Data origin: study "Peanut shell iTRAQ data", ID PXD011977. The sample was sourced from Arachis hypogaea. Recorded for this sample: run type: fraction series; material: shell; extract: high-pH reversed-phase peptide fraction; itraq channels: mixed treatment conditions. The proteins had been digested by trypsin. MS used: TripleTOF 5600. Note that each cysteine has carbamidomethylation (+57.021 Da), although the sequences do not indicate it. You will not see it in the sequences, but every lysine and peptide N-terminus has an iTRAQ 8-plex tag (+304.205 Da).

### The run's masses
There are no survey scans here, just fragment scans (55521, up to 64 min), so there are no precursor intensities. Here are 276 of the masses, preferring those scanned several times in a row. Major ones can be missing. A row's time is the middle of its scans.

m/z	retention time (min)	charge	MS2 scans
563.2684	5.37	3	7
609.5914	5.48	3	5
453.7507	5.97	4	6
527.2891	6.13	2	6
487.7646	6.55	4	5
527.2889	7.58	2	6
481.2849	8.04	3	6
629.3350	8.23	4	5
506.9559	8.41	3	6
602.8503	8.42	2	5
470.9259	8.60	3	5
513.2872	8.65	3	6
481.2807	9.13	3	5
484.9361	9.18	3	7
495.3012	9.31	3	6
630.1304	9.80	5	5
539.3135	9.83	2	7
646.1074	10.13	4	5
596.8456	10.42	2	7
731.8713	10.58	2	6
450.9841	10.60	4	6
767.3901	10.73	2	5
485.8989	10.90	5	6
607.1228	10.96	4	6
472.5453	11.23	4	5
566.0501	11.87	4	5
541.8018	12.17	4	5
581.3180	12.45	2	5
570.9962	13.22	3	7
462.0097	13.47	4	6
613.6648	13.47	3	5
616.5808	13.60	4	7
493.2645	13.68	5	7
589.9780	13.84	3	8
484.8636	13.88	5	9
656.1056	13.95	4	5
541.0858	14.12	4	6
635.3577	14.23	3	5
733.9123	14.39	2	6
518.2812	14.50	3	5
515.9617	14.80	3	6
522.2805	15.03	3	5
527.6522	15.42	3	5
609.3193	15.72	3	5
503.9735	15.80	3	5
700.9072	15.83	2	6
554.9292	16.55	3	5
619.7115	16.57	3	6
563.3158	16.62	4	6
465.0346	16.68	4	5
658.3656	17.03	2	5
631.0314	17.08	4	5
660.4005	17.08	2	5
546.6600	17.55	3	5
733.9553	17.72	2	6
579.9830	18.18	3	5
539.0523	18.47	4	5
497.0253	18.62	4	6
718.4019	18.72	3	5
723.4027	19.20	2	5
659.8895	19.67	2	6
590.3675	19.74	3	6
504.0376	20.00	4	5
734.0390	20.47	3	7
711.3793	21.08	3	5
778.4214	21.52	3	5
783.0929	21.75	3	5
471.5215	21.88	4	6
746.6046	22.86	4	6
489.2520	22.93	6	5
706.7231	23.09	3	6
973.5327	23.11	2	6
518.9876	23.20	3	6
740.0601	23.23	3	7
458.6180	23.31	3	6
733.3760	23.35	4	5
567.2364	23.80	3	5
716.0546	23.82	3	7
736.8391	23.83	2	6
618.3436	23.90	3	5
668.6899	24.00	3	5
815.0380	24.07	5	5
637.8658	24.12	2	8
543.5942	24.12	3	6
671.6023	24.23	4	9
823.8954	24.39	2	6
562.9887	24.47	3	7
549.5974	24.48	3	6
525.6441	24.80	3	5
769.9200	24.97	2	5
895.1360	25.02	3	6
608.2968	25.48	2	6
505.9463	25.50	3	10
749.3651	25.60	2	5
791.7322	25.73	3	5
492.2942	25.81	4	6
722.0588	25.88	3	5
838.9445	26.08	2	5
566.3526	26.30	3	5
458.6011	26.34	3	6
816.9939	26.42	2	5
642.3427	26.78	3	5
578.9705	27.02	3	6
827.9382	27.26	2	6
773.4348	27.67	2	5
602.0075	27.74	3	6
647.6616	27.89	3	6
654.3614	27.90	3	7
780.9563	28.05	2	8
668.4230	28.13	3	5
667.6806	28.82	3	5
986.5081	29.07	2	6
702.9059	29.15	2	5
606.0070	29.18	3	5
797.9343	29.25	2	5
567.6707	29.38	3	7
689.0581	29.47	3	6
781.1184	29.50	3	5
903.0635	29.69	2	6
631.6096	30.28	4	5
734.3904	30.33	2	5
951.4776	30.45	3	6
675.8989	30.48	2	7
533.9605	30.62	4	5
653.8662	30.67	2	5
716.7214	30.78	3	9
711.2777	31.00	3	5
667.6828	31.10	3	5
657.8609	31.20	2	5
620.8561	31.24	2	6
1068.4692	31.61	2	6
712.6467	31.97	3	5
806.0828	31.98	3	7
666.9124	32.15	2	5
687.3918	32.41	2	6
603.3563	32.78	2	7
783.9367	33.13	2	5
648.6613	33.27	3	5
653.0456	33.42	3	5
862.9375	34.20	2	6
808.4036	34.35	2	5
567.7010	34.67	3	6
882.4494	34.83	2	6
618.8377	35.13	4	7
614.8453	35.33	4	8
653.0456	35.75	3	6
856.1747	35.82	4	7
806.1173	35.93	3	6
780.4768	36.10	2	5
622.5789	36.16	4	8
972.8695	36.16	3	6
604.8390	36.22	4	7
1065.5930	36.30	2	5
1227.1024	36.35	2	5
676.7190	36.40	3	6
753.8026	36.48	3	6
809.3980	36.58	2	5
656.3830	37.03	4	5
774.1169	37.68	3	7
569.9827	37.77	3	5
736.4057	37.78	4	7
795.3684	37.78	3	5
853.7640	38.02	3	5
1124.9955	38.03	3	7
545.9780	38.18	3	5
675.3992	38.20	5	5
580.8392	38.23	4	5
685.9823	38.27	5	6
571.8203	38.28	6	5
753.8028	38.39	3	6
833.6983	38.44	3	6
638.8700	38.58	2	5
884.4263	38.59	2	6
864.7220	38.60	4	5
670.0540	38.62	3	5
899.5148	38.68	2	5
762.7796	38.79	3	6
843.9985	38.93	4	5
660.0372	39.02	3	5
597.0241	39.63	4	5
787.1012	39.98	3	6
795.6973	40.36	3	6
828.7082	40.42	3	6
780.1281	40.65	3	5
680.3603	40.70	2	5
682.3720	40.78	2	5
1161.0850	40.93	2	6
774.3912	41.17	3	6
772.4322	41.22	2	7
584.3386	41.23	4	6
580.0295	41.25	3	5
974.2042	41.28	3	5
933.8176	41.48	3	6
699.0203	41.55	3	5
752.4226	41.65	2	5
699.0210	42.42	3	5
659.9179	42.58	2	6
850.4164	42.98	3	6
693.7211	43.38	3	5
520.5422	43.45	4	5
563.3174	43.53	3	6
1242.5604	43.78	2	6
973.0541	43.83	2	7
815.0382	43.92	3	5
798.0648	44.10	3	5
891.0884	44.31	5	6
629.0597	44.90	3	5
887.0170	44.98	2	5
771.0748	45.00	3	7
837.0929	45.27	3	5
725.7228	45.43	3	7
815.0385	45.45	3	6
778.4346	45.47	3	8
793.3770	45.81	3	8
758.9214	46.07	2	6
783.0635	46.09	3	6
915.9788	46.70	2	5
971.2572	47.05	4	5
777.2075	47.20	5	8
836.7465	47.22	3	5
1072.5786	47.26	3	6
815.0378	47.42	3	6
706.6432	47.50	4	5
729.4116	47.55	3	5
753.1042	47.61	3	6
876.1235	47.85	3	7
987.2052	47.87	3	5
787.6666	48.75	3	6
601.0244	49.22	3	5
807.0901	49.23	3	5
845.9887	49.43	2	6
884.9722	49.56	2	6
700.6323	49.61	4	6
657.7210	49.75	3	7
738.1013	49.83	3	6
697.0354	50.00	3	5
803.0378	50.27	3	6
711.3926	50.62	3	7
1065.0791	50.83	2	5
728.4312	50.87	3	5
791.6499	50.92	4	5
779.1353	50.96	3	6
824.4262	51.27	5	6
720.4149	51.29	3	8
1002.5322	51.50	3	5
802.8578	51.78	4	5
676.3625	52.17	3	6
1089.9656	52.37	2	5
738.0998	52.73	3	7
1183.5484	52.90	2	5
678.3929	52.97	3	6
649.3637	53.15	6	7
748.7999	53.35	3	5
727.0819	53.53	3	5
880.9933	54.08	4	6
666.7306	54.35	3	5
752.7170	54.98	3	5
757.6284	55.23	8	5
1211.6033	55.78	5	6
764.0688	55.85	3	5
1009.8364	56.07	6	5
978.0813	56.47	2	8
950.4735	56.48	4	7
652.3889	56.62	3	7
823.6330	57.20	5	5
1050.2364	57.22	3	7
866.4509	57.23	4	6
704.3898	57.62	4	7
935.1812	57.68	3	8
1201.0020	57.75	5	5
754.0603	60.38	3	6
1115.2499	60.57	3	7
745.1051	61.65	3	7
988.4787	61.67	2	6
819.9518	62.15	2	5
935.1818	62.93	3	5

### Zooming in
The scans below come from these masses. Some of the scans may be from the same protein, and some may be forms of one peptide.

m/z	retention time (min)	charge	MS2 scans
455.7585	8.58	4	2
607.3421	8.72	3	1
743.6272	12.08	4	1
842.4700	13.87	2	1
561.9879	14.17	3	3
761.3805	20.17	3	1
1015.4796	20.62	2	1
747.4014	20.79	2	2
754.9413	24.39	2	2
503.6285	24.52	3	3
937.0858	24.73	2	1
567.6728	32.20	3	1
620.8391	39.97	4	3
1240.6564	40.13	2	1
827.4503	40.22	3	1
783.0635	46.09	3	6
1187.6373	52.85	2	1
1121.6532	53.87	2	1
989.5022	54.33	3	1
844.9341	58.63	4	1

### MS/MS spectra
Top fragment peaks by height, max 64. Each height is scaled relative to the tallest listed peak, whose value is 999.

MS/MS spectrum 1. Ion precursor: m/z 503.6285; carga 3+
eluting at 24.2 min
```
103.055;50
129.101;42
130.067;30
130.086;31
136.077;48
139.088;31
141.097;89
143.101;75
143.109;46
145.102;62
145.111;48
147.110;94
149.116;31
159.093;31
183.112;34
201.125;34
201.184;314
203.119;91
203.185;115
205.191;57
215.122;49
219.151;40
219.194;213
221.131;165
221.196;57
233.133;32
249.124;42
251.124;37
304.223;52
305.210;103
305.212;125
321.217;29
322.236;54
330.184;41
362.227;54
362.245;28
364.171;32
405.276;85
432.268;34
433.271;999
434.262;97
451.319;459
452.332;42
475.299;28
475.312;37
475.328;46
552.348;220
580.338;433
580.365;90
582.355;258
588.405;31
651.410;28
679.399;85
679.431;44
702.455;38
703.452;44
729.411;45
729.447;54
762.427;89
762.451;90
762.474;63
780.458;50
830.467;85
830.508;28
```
Ions assigned:
internal TF: 249.124
tag ion: 305.212
a1: 405.276
b1: 433.271
y1: 451.319
a2: 552.348
b2: 580.338
y2: 582.355
a3: 651.410
b3: 679.399
b4-H2O: 762.451
b4: 780.458
y4: 830.467
Proposed sequence: QFVTFMK
Confidence in the match: 99%
From: a variant or close relative of Translationally-controlled tumor protein homolog (DS421_19g652280, A0A6B9VAY7)

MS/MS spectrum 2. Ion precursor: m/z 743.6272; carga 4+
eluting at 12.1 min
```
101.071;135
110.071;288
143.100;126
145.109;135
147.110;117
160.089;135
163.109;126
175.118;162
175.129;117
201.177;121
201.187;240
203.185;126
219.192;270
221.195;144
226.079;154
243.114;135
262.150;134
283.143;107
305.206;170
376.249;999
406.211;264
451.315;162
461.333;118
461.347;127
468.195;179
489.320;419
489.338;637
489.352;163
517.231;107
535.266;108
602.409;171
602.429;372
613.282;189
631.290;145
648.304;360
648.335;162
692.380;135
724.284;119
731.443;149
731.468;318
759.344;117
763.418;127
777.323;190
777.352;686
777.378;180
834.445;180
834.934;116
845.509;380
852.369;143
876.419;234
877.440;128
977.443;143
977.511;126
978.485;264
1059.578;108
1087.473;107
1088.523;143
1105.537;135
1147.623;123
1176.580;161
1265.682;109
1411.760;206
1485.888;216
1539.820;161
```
Ions assigned:
Imm-Q: 101.071
Imm-H: 110.071
y1: 175.118
y2: 262.150
b1: 376.249
y4: 406.211
a2: 461.333
b2: 489.338
y5-NH3: 517.231
b3: 602.409
y6-NH3: 631.290
y6: 648.304
b4: 731.468
y7-H2O: 759.344
y7: 777.352
b12++: 834.445
b5: 845.509
y8: 876.419
b7: 1059.578
y10-NH3: 1088.523
y10: 1105.537
y11: 1176.580
b9-H2O: 1265.682
b10: 1411.760
b11: 1539.820
Proposed sequence: ALLENVN(deam)SHQQQQAQTVENQGSSR
Confidence in the match: 85%
Lower-ranked matches: ALLENVNSHQ(deam)QQQAQTVENQGSSR 5%
From: C2H2-type domain-containing protein (Ahy_A07g033220, A0A445C8I5)

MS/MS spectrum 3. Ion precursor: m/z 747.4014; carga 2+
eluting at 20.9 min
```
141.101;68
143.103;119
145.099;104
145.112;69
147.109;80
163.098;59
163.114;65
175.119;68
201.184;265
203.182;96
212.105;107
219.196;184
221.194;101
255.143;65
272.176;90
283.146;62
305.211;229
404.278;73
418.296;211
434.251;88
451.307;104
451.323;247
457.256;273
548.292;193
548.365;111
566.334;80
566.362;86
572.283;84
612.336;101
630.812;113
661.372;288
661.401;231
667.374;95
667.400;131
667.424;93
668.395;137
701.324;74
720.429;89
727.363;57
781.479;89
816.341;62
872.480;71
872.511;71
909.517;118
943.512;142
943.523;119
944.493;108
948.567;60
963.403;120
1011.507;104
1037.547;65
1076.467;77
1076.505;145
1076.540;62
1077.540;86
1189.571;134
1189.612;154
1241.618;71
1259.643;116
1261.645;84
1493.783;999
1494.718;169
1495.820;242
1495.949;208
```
Ions assigned:
y1: 175.119
y2-NH3: 255.143
y2: 272.176
tag ion: 305.211
b1: 418.296
y4: 457.256
y5: 572.283
y6: 701.324
y7: 816.341
y8: 963.403
b6: 1037.547
y9: 1076.505
Proposed sequence: ILFDEDANPR
Confidence in the match: 90%
From: non-specific serine/threonine protein kinase (Ahy_B03g068305, A0A445A9G1)
Likely also present: QDLPNAMNAAEITDK, charge 3, m/z 747.07; its peaks: y1 451.323, b5 872.480, y5 909.517, b6 943.512, b9 1259.643

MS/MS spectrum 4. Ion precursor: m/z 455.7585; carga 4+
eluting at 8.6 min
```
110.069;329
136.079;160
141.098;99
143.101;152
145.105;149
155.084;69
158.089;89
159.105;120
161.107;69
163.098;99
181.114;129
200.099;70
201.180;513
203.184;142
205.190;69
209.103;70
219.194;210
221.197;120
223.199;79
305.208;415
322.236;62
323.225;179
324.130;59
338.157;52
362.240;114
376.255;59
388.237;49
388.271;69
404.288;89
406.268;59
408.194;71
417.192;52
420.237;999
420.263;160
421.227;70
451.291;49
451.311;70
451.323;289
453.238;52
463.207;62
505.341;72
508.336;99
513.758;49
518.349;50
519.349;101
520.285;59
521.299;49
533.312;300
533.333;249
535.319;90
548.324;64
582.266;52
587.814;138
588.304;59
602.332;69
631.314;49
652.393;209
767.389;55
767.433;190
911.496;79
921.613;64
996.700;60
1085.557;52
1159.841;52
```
Ions assigned:
Imm-H: 110.069
internal AHN(deam): 324.130
b1: 420.237
y1: 451.323
a2: 505.341
y2: 508.336
b2: 533.333
y9++: 587.814
y4: 652.393
y5: 767.433
y8-H2O: 1085.557
Proposed sequence: DLIAQAHN(deam)GSGK
Confidence in the match: 98%
From: RNA helicase (Ahy_A02g005555, A0A445E6Z9)

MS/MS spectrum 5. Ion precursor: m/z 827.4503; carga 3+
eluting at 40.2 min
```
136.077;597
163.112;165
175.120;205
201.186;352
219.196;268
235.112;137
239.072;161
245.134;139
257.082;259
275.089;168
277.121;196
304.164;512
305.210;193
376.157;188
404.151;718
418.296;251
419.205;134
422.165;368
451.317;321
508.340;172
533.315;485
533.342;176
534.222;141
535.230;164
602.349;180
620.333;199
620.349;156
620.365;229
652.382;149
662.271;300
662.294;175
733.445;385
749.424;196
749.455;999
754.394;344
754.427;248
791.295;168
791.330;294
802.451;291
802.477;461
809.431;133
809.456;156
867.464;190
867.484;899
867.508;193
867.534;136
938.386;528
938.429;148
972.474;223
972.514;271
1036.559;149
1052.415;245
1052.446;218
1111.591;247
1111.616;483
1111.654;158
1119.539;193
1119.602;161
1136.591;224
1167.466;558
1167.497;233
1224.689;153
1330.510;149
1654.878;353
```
Ions assigned:
Imm-Y: 136.077
tag ion: 305.210
y1: 451.317
y2: 508.340
y4: 652.382
y5: 749.455
b4: 754.394
b5: 867.484
b7: 1111.616
b8: 1224.689
Proposed sequence: QTGYLPFIFEGSSPGSGK
Confidence in the match: 90%
From: L-arabinokinase (Ahy_B06g085414, A0A444YUF6)

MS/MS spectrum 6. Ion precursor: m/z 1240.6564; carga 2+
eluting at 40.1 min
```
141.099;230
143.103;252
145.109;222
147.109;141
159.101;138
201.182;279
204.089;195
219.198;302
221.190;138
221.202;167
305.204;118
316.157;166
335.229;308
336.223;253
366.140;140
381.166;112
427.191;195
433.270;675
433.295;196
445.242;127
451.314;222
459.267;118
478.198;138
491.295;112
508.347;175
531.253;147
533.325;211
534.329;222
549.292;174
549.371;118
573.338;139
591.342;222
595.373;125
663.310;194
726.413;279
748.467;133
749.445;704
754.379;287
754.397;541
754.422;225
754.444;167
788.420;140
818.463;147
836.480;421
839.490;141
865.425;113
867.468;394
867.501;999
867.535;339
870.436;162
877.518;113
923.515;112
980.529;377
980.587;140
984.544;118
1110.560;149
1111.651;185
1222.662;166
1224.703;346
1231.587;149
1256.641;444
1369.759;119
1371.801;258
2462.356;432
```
The same neutral mass as scan 5, in a different charge state and at about the same time. The peaks in common include that scan's b4, b5, b8, y1, y2 and y5.
Ions assigned:
b1: 433.270
y1: 451.314
y2: 508.347
b2: 534.329
b3-H2O: 573.338
b3: 591.342
y3: 595.373
a4: 726.413
y5: 749.445
b4: 754.397
y6-H2O: 818.463
y6: 836.480
a5: 839.490
b5: 867.501
y7: 923.515
y8: 980.529
b8: 1224.703
y10: 1256.641
Proposed sequence: QTGYLPFIFEGSSPGSGK
Confidence in the match: 90%
From: L-arabinokinase (Ahy_B06g085414, A0A444YUF6)

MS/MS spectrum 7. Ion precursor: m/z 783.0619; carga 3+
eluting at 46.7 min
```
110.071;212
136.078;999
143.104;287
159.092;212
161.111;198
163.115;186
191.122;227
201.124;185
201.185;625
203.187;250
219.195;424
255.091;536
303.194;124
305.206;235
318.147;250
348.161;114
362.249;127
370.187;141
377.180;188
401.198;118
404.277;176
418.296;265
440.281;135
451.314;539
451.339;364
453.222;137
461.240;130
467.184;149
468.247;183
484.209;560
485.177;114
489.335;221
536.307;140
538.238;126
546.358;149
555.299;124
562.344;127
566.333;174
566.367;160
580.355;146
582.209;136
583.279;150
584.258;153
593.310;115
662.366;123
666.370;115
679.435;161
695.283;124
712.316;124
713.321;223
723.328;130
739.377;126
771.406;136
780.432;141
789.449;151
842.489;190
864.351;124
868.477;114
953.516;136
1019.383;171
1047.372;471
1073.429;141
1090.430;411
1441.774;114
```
Ions assigned:
y1: 451.314
y2-H2O: 562.344
y2: 580.355
y4: 780.432
b5: 789.449
Proposed sequence: GLQADGFQDAGSDAEEK via the M+1 peak
Confidence in the match: 50%
From: SEC7 domain-containing protein (Ahy_B04g068880, A0A444ZAW5), if the peptide is right

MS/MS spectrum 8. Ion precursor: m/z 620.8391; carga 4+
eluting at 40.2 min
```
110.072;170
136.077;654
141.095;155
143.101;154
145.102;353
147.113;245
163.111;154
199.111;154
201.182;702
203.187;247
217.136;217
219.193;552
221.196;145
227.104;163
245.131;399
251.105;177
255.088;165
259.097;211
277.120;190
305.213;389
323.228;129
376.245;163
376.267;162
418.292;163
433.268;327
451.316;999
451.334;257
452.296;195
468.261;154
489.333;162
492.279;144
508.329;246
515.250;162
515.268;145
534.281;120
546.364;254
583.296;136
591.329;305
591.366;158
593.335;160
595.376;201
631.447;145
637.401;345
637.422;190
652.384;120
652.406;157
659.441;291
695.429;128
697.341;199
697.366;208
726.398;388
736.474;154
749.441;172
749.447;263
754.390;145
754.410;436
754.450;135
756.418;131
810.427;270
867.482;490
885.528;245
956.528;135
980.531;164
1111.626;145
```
Same neutral mass as scan 5, at another charge and at about the same time. Recurring here: that scan's b4, b5, b7, y1, y4 and y5.
Ions assigned:
Imm-Y: 136.077
tag ion: 305.213
b1: 433.268
y1: 451.316
b3: 591.329
y3: 595.376
y4: 652.384
y5: 749.447
b4: 754.410
b5: 867.482
y8: 980.531
b7: 1111.626
Proposed sequence: QTGYLPFIFEGSSPGSGK
Confidence in the match: 99%
From: L-arabinokinase (Ahy_B06g085414, A0A444YUF6)

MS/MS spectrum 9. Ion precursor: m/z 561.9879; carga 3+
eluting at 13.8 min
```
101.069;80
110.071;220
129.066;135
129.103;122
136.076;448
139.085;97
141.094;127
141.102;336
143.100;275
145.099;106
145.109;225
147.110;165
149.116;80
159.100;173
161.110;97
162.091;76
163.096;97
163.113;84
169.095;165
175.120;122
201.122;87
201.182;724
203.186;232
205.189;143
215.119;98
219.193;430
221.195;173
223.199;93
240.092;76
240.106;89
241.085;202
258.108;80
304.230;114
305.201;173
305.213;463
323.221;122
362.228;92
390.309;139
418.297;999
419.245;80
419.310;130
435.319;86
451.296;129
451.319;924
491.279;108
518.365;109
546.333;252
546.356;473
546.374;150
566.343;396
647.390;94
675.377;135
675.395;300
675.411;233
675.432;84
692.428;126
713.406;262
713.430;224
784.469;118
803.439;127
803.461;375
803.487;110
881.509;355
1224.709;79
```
Ions assigned:
tag ion: 305.213
a1: 390.309
b1: 418.297
y1: 451.319
a2: 518.365
b2: 546.356
y2: 566.343
a3: 647.390
b3: 675.395
y3: 713.406
b4: 803.461
y5: 881.509
Proposed sequence: LQEQPAFDK
Confidence in the match: 99%
From: Translationally-controlled tumor protein homolog (DS421_19g652280, A0A6B9VAY7)

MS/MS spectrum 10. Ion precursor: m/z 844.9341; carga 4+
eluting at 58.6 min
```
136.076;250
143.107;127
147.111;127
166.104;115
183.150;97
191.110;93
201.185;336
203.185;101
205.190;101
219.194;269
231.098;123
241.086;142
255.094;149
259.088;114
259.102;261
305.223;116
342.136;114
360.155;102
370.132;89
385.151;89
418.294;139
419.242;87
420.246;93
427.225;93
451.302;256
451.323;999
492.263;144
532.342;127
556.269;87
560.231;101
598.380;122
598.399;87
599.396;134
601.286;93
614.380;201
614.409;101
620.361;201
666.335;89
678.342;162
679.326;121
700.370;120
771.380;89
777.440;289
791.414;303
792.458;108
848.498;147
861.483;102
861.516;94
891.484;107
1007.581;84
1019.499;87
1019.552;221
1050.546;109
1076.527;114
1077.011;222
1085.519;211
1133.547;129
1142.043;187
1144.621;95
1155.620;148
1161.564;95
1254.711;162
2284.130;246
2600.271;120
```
Ions assigned:
Imm-Y: 136.076
b1: 418.294
y1: 451.323
y2: 614.380
b3: 620.361
y3: 777.440
y11++: 791.414
y4: 848.498
b5: 861.483
b17-NH3++: 1077.011
b17++: 1085.519
b18-NH3++: 1133.547
b18++: 1142.043
b7: 1155.620
b8: 1254.711
b21: 2600.271
Proposed sequence: LSDLQFFVGESMHDDGSLVFAYYK
Confidence in the match: 99%
From: Translationally-controlled tumor protein homolog (DS421_19g652280, A0A6B9VAY7)

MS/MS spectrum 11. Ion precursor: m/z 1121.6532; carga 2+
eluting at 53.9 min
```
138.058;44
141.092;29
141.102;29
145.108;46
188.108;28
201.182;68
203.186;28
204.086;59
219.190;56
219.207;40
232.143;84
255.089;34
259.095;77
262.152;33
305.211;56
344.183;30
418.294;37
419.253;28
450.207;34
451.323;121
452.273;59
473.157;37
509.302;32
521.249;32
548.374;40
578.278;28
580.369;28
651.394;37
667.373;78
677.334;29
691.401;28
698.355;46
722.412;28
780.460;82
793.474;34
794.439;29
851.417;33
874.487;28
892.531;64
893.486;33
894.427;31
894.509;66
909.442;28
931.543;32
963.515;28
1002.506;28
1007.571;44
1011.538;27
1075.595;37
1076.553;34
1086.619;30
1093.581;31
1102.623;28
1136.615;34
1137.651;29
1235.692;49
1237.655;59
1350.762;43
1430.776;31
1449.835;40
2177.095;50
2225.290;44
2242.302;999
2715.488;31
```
Ions assigned:
tag ion: 305.211
internal IET: 344.183
y1: 451.323
b1: 452.273
b2: 509.302
y2: 580.369
y3: 651.394
b4: 667.373
b5: 780.460
y5: 793.474
y6: 892.531
b6: 894.509
b7: 1007.571
b8: 1136.615
y9: 1235.692
b9: 1237.655
b10: 1350.762
b11: 1449.835
prec: 2242.302
Proposed sequence: FGSALNIETLVAAAEK
Confidence in the match: 99%
From: CCR4-NOT transcription complex subunit (Ahy_A02g009473, A0A445EHC9)

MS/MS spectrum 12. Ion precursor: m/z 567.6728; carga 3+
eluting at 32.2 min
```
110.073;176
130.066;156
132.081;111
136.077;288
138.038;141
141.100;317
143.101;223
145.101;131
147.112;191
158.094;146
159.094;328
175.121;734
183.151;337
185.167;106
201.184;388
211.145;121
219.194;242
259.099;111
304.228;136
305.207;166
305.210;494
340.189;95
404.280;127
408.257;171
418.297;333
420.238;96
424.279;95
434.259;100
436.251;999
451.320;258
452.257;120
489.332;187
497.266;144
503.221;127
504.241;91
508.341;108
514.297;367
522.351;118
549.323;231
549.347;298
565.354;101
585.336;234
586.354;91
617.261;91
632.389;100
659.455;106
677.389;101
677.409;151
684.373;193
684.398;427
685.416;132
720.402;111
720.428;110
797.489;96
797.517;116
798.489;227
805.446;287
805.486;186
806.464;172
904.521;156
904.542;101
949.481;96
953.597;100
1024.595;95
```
Ions assigned:
y1-NH3: 158.094
y1: 175.121
tag ion: 305.210
internal PIE: 340.189
a1: 408.257
b1: 436.251
y4-NH3: 497.266
y4: 514.297
b2: 549.347
y5: 585.336
b3: 677.389
y6: 684.398
y7: 797.489
b5: 805.446
b6: 904.521
y9: 953.597
y10: 1024.595
Proposed sequence: MIQAGVLVAPIER
Confidence in the match: 99%
From: Transcription initiation factor IIA subunit (Ahy_B08g089084, A0A444XWR8)

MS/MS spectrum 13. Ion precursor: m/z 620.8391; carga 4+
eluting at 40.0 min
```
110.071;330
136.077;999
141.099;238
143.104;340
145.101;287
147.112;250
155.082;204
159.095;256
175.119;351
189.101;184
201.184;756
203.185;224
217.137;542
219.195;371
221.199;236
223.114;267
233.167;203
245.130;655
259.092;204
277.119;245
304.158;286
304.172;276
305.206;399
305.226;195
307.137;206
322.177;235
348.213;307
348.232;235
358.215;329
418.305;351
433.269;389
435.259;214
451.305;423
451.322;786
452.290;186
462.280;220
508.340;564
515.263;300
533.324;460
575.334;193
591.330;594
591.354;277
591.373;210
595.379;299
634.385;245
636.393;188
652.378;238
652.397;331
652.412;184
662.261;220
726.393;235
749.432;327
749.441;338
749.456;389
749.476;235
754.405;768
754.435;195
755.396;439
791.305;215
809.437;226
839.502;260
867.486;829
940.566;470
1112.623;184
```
The same precursor as scan 8 and at about the same time. Recurring here: scan 8's b1, b3, b4, b5, y1, y3, y4 and y5.
Ions assigned:
Imm-Y: 136.077
internal LPF: 358.215
b1: 433.269
y1: 451.322
y2: 508.340
b3: 591.330
y3: 595.379
y4-H2O: 634.385
y4: 652.397
y5: 749.441
b4: 754.405
b5: 867.486
Proposed sequence: QTGYLPFIFEGSSPGSGK
Confidence in the match: 99%
From: L-arabinokinase (Ahy_B06g085414, A0A444YUF6)

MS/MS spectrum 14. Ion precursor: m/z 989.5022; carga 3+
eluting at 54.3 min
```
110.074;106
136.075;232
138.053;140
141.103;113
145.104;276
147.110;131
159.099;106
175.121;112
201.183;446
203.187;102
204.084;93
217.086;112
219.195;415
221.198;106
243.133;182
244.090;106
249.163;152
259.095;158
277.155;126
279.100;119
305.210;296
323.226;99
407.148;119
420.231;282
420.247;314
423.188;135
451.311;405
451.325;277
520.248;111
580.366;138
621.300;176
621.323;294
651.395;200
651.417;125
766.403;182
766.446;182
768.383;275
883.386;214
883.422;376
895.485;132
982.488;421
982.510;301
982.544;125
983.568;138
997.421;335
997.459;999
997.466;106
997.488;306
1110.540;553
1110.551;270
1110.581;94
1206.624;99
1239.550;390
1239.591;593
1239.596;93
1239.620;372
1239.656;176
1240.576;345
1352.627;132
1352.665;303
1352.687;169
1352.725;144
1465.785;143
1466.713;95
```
Ions assigned:
Imm-Y: 136.075
b1: 420.247
y1: 451.325
internal LYDQ: 520.248
y2: 580.366
b3: 621.323
y3: 651.395
y4: 766.446
b4: 768.383
b5: 883.422
y5: 895.485
y6: 982.510
b6: 997.459
b7: 1110.540
y8-NH3: 1206.624
b8: 1239.591
b9: 1352.665
b10: 1465.785
Proposed sequence: DSNFDNLEILYDQISEDAEK
Confidence in the match: 99%
From: SAC domain-containing protein (Ahy_A04g019138, A0A445DFD4)

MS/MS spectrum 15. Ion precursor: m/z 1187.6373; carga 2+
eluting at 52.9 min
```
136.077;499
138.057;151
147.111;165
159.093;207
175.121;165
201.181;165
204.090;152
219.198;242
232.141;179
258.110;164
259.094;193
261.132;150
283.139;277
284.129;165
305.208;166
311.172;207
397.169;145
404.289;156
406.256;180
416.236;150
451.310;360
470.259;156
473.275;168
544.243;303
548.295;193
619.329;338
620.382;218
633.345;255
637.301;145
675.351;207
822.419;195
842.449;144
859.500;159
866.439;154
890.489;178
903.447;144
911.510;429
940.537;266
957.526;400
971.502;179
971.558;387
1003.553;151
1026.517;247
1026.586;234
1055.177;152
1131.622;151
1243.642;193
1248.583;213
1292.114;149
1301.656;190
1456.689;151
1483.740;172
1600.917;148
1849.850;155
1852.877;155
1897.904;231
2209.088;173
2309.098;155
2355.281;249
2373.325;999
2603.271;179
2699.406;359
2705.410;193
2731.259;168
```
Ions assigned:
Imm-Y: 136.077
y1: 175.121
tag ion: 305.208
b3: 548.295
b4: 619.329
b7: 890.489
b8: 1003.553
b9: 1131.622
y11: 1243.642
Proposed sequence: GGEATAVLQIVSYGSELGYR
Confidence in the match: 90%
From: L-arabinokinase (Ahy_B06g085414, A0A444YUF6)

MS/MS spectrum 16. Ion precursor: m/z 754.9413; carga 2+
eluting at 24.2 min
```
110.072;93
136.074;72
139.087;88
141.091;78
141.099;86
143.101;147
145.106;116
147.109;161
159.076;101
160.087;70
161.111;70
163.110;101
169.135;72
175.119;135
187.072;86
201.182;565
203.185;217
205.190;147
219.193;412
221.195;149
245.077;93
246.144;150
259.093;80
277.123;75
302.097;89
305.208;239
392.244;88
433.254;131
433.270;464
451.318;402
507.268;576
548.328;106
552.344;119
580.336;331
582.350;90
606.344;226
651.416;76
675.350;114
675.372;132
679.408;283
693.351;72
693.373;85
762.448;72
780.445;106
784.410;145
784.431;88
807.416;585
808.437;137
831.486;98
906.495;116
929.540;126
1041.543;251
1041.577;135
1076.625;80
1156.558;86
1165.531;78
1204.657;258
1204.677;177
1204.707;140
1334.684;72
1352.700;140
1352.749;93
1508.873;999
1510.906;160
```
Same neutral mass as scan 1, in a different charge state and at about the same time. The peaks in common include scan 1's b1, b2, b3, b4, y1 and y2.
Ions assigned:
b1: 433.270
y1: 451.318
a2: 552.344
b2: 580.336
y2: 582.350
a3: 651.416
b3: 679.408
b4-H2O: 762.448
b4: 780.445
y5: 929.540
b6-NH3: 1041.543
y6: 1076.625
prec: 1508.873
Proposed sequence: QFVTFMK
Confidence in the match: 99%
From: a variant or close relative of Translationally-controlled tumor protein homolog (DS421_19g652280, A0A6B9VAY7)

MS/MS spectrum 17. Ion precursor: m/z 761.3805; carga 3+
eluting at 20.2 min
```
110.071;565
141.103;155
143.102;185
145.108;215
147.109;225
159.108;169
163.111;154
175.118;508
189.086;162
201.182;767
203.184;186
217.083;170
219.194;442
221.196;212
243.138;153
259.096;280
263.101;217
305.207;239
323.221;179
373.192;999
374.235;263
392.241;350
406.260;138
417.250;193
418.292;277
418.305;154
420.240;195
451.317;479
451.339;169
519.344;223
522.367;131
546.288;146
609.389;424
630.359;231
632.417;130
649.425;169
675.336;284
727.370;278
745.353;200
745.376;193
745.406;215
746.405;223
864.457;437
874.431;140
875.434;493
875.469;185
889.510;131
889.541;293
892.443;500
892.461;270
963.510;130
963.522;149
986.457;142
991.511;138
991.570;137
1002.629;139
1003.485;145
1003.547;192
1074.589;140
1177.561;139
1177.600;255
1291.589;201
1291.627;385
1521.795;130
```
Ions assigned:
Imm-H: 110.071
y1: 175.118
b4++: 373.192
b1: 392.241
y3: 417.250
y4: 546.288
b3: 630.359
y5: 675.336
b4-H2O: 727.370
b4: 745.376
b5-H2O: 874.431
y7: 875.434
b5: 892.443
a6: 963.522
b6: 991.511
y10: 1177.561
y11: 1291.627
Proposed sequence: SHTDFVNSSQLSEELER
Confidence in the match: 99%
From: CCR4-NOT transcription complex subunit (Ahy_A02g009473, A0A445EHC9)

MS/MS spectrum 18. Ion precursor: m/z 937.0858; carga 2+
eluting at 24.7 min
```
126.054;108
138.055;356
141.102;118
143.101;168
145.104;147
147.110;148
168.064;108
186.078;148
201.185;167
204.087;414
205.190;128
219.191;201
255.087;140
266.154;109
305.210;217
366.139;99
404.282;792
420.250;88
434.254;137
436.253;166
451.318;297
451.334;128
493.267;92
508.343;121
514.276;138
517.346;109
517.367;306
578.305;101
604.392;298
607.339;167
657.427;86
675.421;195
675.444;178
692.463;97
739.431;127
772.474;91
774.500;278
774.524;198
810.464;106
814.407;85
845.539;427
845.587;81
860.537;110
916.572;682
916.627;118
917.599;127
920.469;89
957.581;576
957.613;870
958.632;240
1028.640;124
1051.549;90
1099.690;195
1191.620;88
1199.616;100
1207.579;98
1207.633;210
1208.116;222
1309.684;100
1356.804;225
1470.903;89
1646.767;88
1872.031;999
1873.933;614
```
Ions assigned:
tag ion: 305.210
b1: 404.282
y1: 451.318
b2: 517.367
b3: 604.392
b4-H2O: 657.427
b4: 675.444
y3: 692.463
b5: 774.500
b6: 845.539
y5: 860.537
b7: 916.572
y6: 957.613
y7: 1028.640
y8: 1099.690
y11: 1356.804
Proposed sequence: VISAVAAPPALQK
Confidence in the match: 99%
From: uracil phosphoribosyltransferase (Ahy_A02g007067, A0A445EBJ5)

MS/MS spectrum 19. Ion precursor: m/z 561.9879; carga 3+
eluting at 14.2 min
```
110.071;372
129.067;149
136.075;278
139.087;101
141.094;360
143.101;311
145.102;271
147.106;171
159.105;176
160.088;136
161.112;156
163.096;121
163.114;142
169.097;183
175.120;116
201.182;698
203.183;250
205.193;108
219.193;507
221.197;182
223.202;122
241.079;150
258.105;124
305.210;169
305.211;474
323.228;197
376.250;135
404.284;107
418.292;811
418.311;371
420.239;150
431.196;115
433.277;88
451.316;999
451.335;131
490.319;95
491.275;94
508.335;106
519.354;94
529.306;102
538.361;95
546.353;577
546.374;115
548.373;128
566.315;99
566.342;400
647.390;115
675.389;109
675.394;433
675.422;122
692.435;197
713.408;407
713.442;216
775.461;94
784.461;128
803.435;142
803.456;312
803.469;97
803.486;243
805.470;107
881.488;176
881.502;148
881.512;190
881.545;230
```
The same precursor as scan 9 and at about the same time. The peaks in common include that scan's b1, b2, b3, b4, y1, y2, y3 and y5.
Ions assigned:
tag ion: 305.211
b1: 418.292
y1: 451.316
b2: 546.353
y2: 566.342
a3: 647.390
b3: 675.394
y3: 713.408
a4: 775.461
b4: 803.456
y5: 881.502
Proposed sequence: LQEQPAFDK
Confidence in the match: 99%
From: Translationally-controlled tumor protein homolog (DS421_19g652280, A0A6B9VAY7)

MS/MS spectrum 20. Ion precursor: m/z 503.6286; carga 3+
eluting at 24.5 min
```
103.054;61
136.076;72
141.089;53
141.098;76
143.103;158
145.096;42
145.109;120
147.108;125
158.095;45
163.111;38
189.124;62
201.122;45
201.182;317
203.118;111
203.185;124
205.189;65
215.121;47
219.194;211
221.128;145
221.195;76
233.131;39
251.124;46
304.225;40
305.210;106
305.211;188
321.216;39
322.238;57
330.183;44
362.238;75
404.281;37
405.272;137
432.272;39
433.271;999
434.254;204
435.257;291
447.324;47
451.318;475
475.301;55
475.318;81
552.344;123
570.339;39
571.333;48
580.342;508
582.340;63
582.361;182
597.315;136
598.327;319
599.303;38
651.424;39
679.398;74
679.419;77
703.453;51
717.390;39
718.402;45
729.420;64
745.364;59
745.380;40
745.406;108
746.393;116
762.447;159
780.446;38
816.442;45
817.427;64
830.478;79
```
The same precursor as scan 1 and at about the same time. Shared peaks include that scan's b1, b2, b3, b4, y1, y2 and y4.
Ions assigned:
tag ion: 305.211
a1: 405.272
b1: 433.271
y1: 451.318
a2: 552.344
b2: 580.342
y2: 582.361
a3: 651.424
b3: 679.398
y3: 729.420
b4-H2O: 762.447
b4: 780.446
y4: 830.478
Proposed sequence: QFVTFMK
Confidence in the match: 99%
From: a variant or close relative of Translationally-controlled tumor protein homolog (DS421_19g652280, A0A6B9VAY7)

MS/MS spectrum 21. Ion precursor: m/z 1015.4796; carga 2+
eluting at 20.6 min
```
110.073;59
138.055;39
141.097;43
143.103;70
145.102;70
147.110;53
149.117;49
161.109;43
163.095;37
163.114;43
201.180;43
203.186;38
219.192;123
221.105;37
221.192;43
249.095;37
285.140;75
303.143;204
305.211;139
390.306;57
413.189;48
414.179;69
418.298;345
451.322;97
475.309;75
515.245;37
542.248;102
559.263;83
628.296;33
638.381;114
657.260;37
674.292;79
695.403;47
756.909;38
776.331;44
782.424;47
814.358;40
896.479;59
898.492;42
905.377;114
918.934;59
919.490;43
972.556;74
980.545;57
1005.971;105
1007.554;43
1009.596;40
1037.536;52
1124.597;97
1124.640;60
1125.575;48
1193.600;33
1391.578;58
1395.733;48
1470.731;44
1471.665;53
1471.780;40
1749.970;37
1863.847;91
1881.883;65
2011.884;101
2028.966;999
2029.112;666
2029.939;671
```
Ions assigned:
Imm-H: 110.073
y2: 303.143
tag ion: 305.211
a1: 390.306
y3-NH3: 414.179
b1: 418.298
b2: 475.309
y4: 559.263
b3: 638.381
y5-NH3: 657.260
y5: 674.292
b4: 695.403
b5: 782.424
b6: 896.479
prec-H2O++: 1005.971
b8: 1124.597
y12: 1391.578
b14: 1863.847
Proposed sequence: IGYGSNLDCAN(deam)QQHF via the M+1 peak
Confidence in the match: 80%
Lower-ranked matches: IGYGSNLDCANQ(deam)QHF via the M+1 peak 5%
From: Chitinase (Class II) (chi2;2, Q42515)

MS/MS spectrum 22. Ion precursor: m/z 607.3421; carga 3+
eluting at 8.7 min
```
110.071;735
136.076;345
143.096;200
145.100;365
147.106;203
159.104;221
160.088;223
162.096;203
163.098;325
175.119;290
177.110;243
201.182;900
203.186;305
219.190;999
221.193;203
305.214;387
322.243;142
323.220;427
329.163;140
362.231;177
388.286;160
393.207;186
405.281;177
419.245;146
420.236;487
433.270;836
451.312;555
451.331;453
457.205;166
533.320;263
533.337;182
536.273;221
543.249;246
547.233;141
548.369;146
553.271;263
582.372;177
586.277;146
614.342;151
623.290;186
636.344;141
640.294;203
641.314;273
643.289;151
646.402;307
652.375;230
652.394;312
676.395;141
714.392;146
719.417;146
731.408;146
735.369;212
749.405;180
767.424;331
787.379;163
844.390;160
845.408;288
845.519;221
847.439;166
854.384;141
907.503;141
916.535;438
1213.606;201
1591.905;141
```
Same neutral mass as scan 4, in a different charge state and at about the same time. Recurring here: that scan's b1, b2, y1, y4 and y5.
Ions assigned:
Imm-H: 110.071
b1: 420.236
y1: 451.312
b2: 533.320
b3: 646.402
y4: 652.394
y5-H2O: 749.405
y5: 767.424
b5: 845.519
b6: 916.535
Proposed sequence: DLIAQAHN(deam)GSGK
Confidence in the match: 98%
From: RNA helicase (Ahy_A02g005555, A0A445E6Z9)

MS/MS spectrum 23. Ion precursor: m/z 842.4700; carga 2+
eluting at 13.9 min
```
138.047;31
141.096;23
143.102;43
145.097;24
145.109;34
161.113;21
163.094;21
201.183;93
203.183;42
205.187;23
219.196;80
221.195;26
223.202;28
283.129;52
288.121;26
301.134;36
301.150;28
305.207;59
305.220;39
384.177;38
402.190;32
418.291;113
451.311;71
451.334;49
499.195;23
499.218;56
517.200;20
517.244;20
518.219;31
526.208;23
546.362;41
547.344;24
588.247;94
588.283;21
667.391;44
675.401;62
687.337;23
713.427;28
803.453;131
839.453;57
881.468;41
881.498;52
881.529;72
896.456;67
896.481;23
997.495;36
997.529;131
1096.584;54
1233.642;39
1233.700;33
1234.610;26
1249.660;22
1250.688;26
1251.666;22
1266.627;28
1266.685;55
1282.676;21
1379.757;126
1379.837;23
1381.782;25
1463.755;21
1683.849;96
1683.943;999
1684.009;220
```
Same neutral mass as scan 9, at another charge and at about the same time. Recurring here: that scan's b1, b2, b3, b4, y1 and y5.
Ions assigned:
b1: 418.291
y1: 451.311
b2: 546.362
b3: 675.401
y3: 713.427
b4: 803.453
y5: 881.498
b8: 1233.642
y8-NH3: 1249.660
y8: 1266.685
prec: 1683.943
Proposed sequence: LQEQPAFDK
Confidence in the match: 90%
From: Translationally-controlled tumor protein homolog (DS421_19g652280, A0A6B9VAY7)

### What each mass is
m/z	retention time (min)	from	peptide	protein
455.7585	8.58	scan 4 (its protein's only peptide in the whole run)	DLIAQAHN(deam)GSGK	RNA helicase (A0A445E6Z9) (rests on one peptide)
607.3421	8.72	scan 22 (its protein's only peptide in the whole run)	DLIAQAHN(deam)GSGK	RNA helicase (A0A445E6Z9) (rests on one peptide)
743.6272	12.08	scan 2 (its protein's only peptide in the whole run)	ALLENVN(deam)SHQQQQAQTVENQGSSR (site uncertain)	C2H2-type domain-containing protein (A0A445C8I5) (rests on one peptide)
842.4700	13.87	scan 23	LQEQPAFDK	Translationally-controlled tumor protein homolog (A0A6B9VAY7)
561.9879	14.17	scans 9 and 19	LQEQPAFDK	Translationally-controlled tumor protein homolog (A0A6B9VAY7)
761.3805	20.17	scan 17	SHTDFVNSSQLSEELER	CCR4-NOT transcription complex subunit (A0A445EHC9)
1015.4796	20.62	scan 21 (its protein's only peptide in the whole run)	IGYGSNLDCAN(deam)QQHF via the M+1 peak (uncertain)	chi2;2 (rests on one peptide)
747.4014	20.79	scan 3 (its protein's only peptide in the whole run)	ILFDEDANPR	non-specific serine/threonine protein kinase (A0A445A9G1) (rests on one peptide)
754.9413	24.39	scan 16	QFVTFMK	a variant or close relative of Translationally-controlled tumor protein homolog (A0A6B9VAY7)
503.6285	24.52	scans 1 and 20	QFVTFMK	a variant or close relative of Translationally-controlled tumor protein homolog (A0A6B9VAY7)
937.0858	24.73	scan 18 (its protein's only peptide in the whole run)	VISAVAAPPALQK	uracil phosphoribosyltransferase (A0A445EBJ5) (rests on one peptide)
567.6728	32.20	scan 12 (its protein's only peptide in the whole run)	MIQAGVLVAPIER	Transcription initiation factor IIA subunit (A0A444XWR8) (rests on one peptide)
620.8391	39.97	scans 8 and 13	QTGYLPFIFEGSSPGSGK	L-arabinokinase (A0A444YUF6)
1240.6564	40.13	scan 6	QTGYLPFIFEGSSPGSGK	L-arabinokinase (A0A444YUF6)
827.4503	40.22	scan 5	QTGYLPFIFEGSSPGSGK	L-arabinokinase (A0A444YUF6)
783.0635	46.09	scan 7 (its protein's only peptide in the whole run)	GLQADGFQDAGSDAEEK via the M+1 peak (only a guess)	SEC7 domain-containing protein (A0A444ZAW5), if the peptide is right (rests on one peptide)
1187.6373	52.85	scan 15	GGEATAVLQIVSYGSELGYR	L-arabinokinase (A0A444YUF6)
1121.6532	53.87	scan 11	FGSALNIETLVAAAEK	CCR4-NOT transcription complex subunit (A0A445EHC9)
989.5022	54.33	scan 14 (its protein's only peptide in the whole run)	DSNFDNLEILYDQISEDAEK	SAC domain-containing protein (A0A445DFD4) (rests on one peptide)
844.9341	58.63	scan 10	LSDLQFFVGESMHDDGSLVFAYYK	Translationally-controlled tumor protein homolog (A0A6B9VAY7)

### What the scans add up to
- Scans 1, 9, 10, 16, 19, 20 and 23: 3 peptides of Translationally-controlled tumor protein homolog (DS421_19g652280, A0A6B9VAY7) or of its close relatives.
- Scans 5, 6, 8, 13 and 15: 2 peptides of L-arabinokinase (Ahy_B06g085414, A0A444YUF6). These scans cover residues 562-581 and 964-981 of its 1009 residues.
- Scans 11 and 17: 2 peptides of CCR4-NOT transcription complex subunit (Ahy_A02g009473, A0A445EHC9). These scans cover residues 637-653 and 956-971 of its 2411 residues.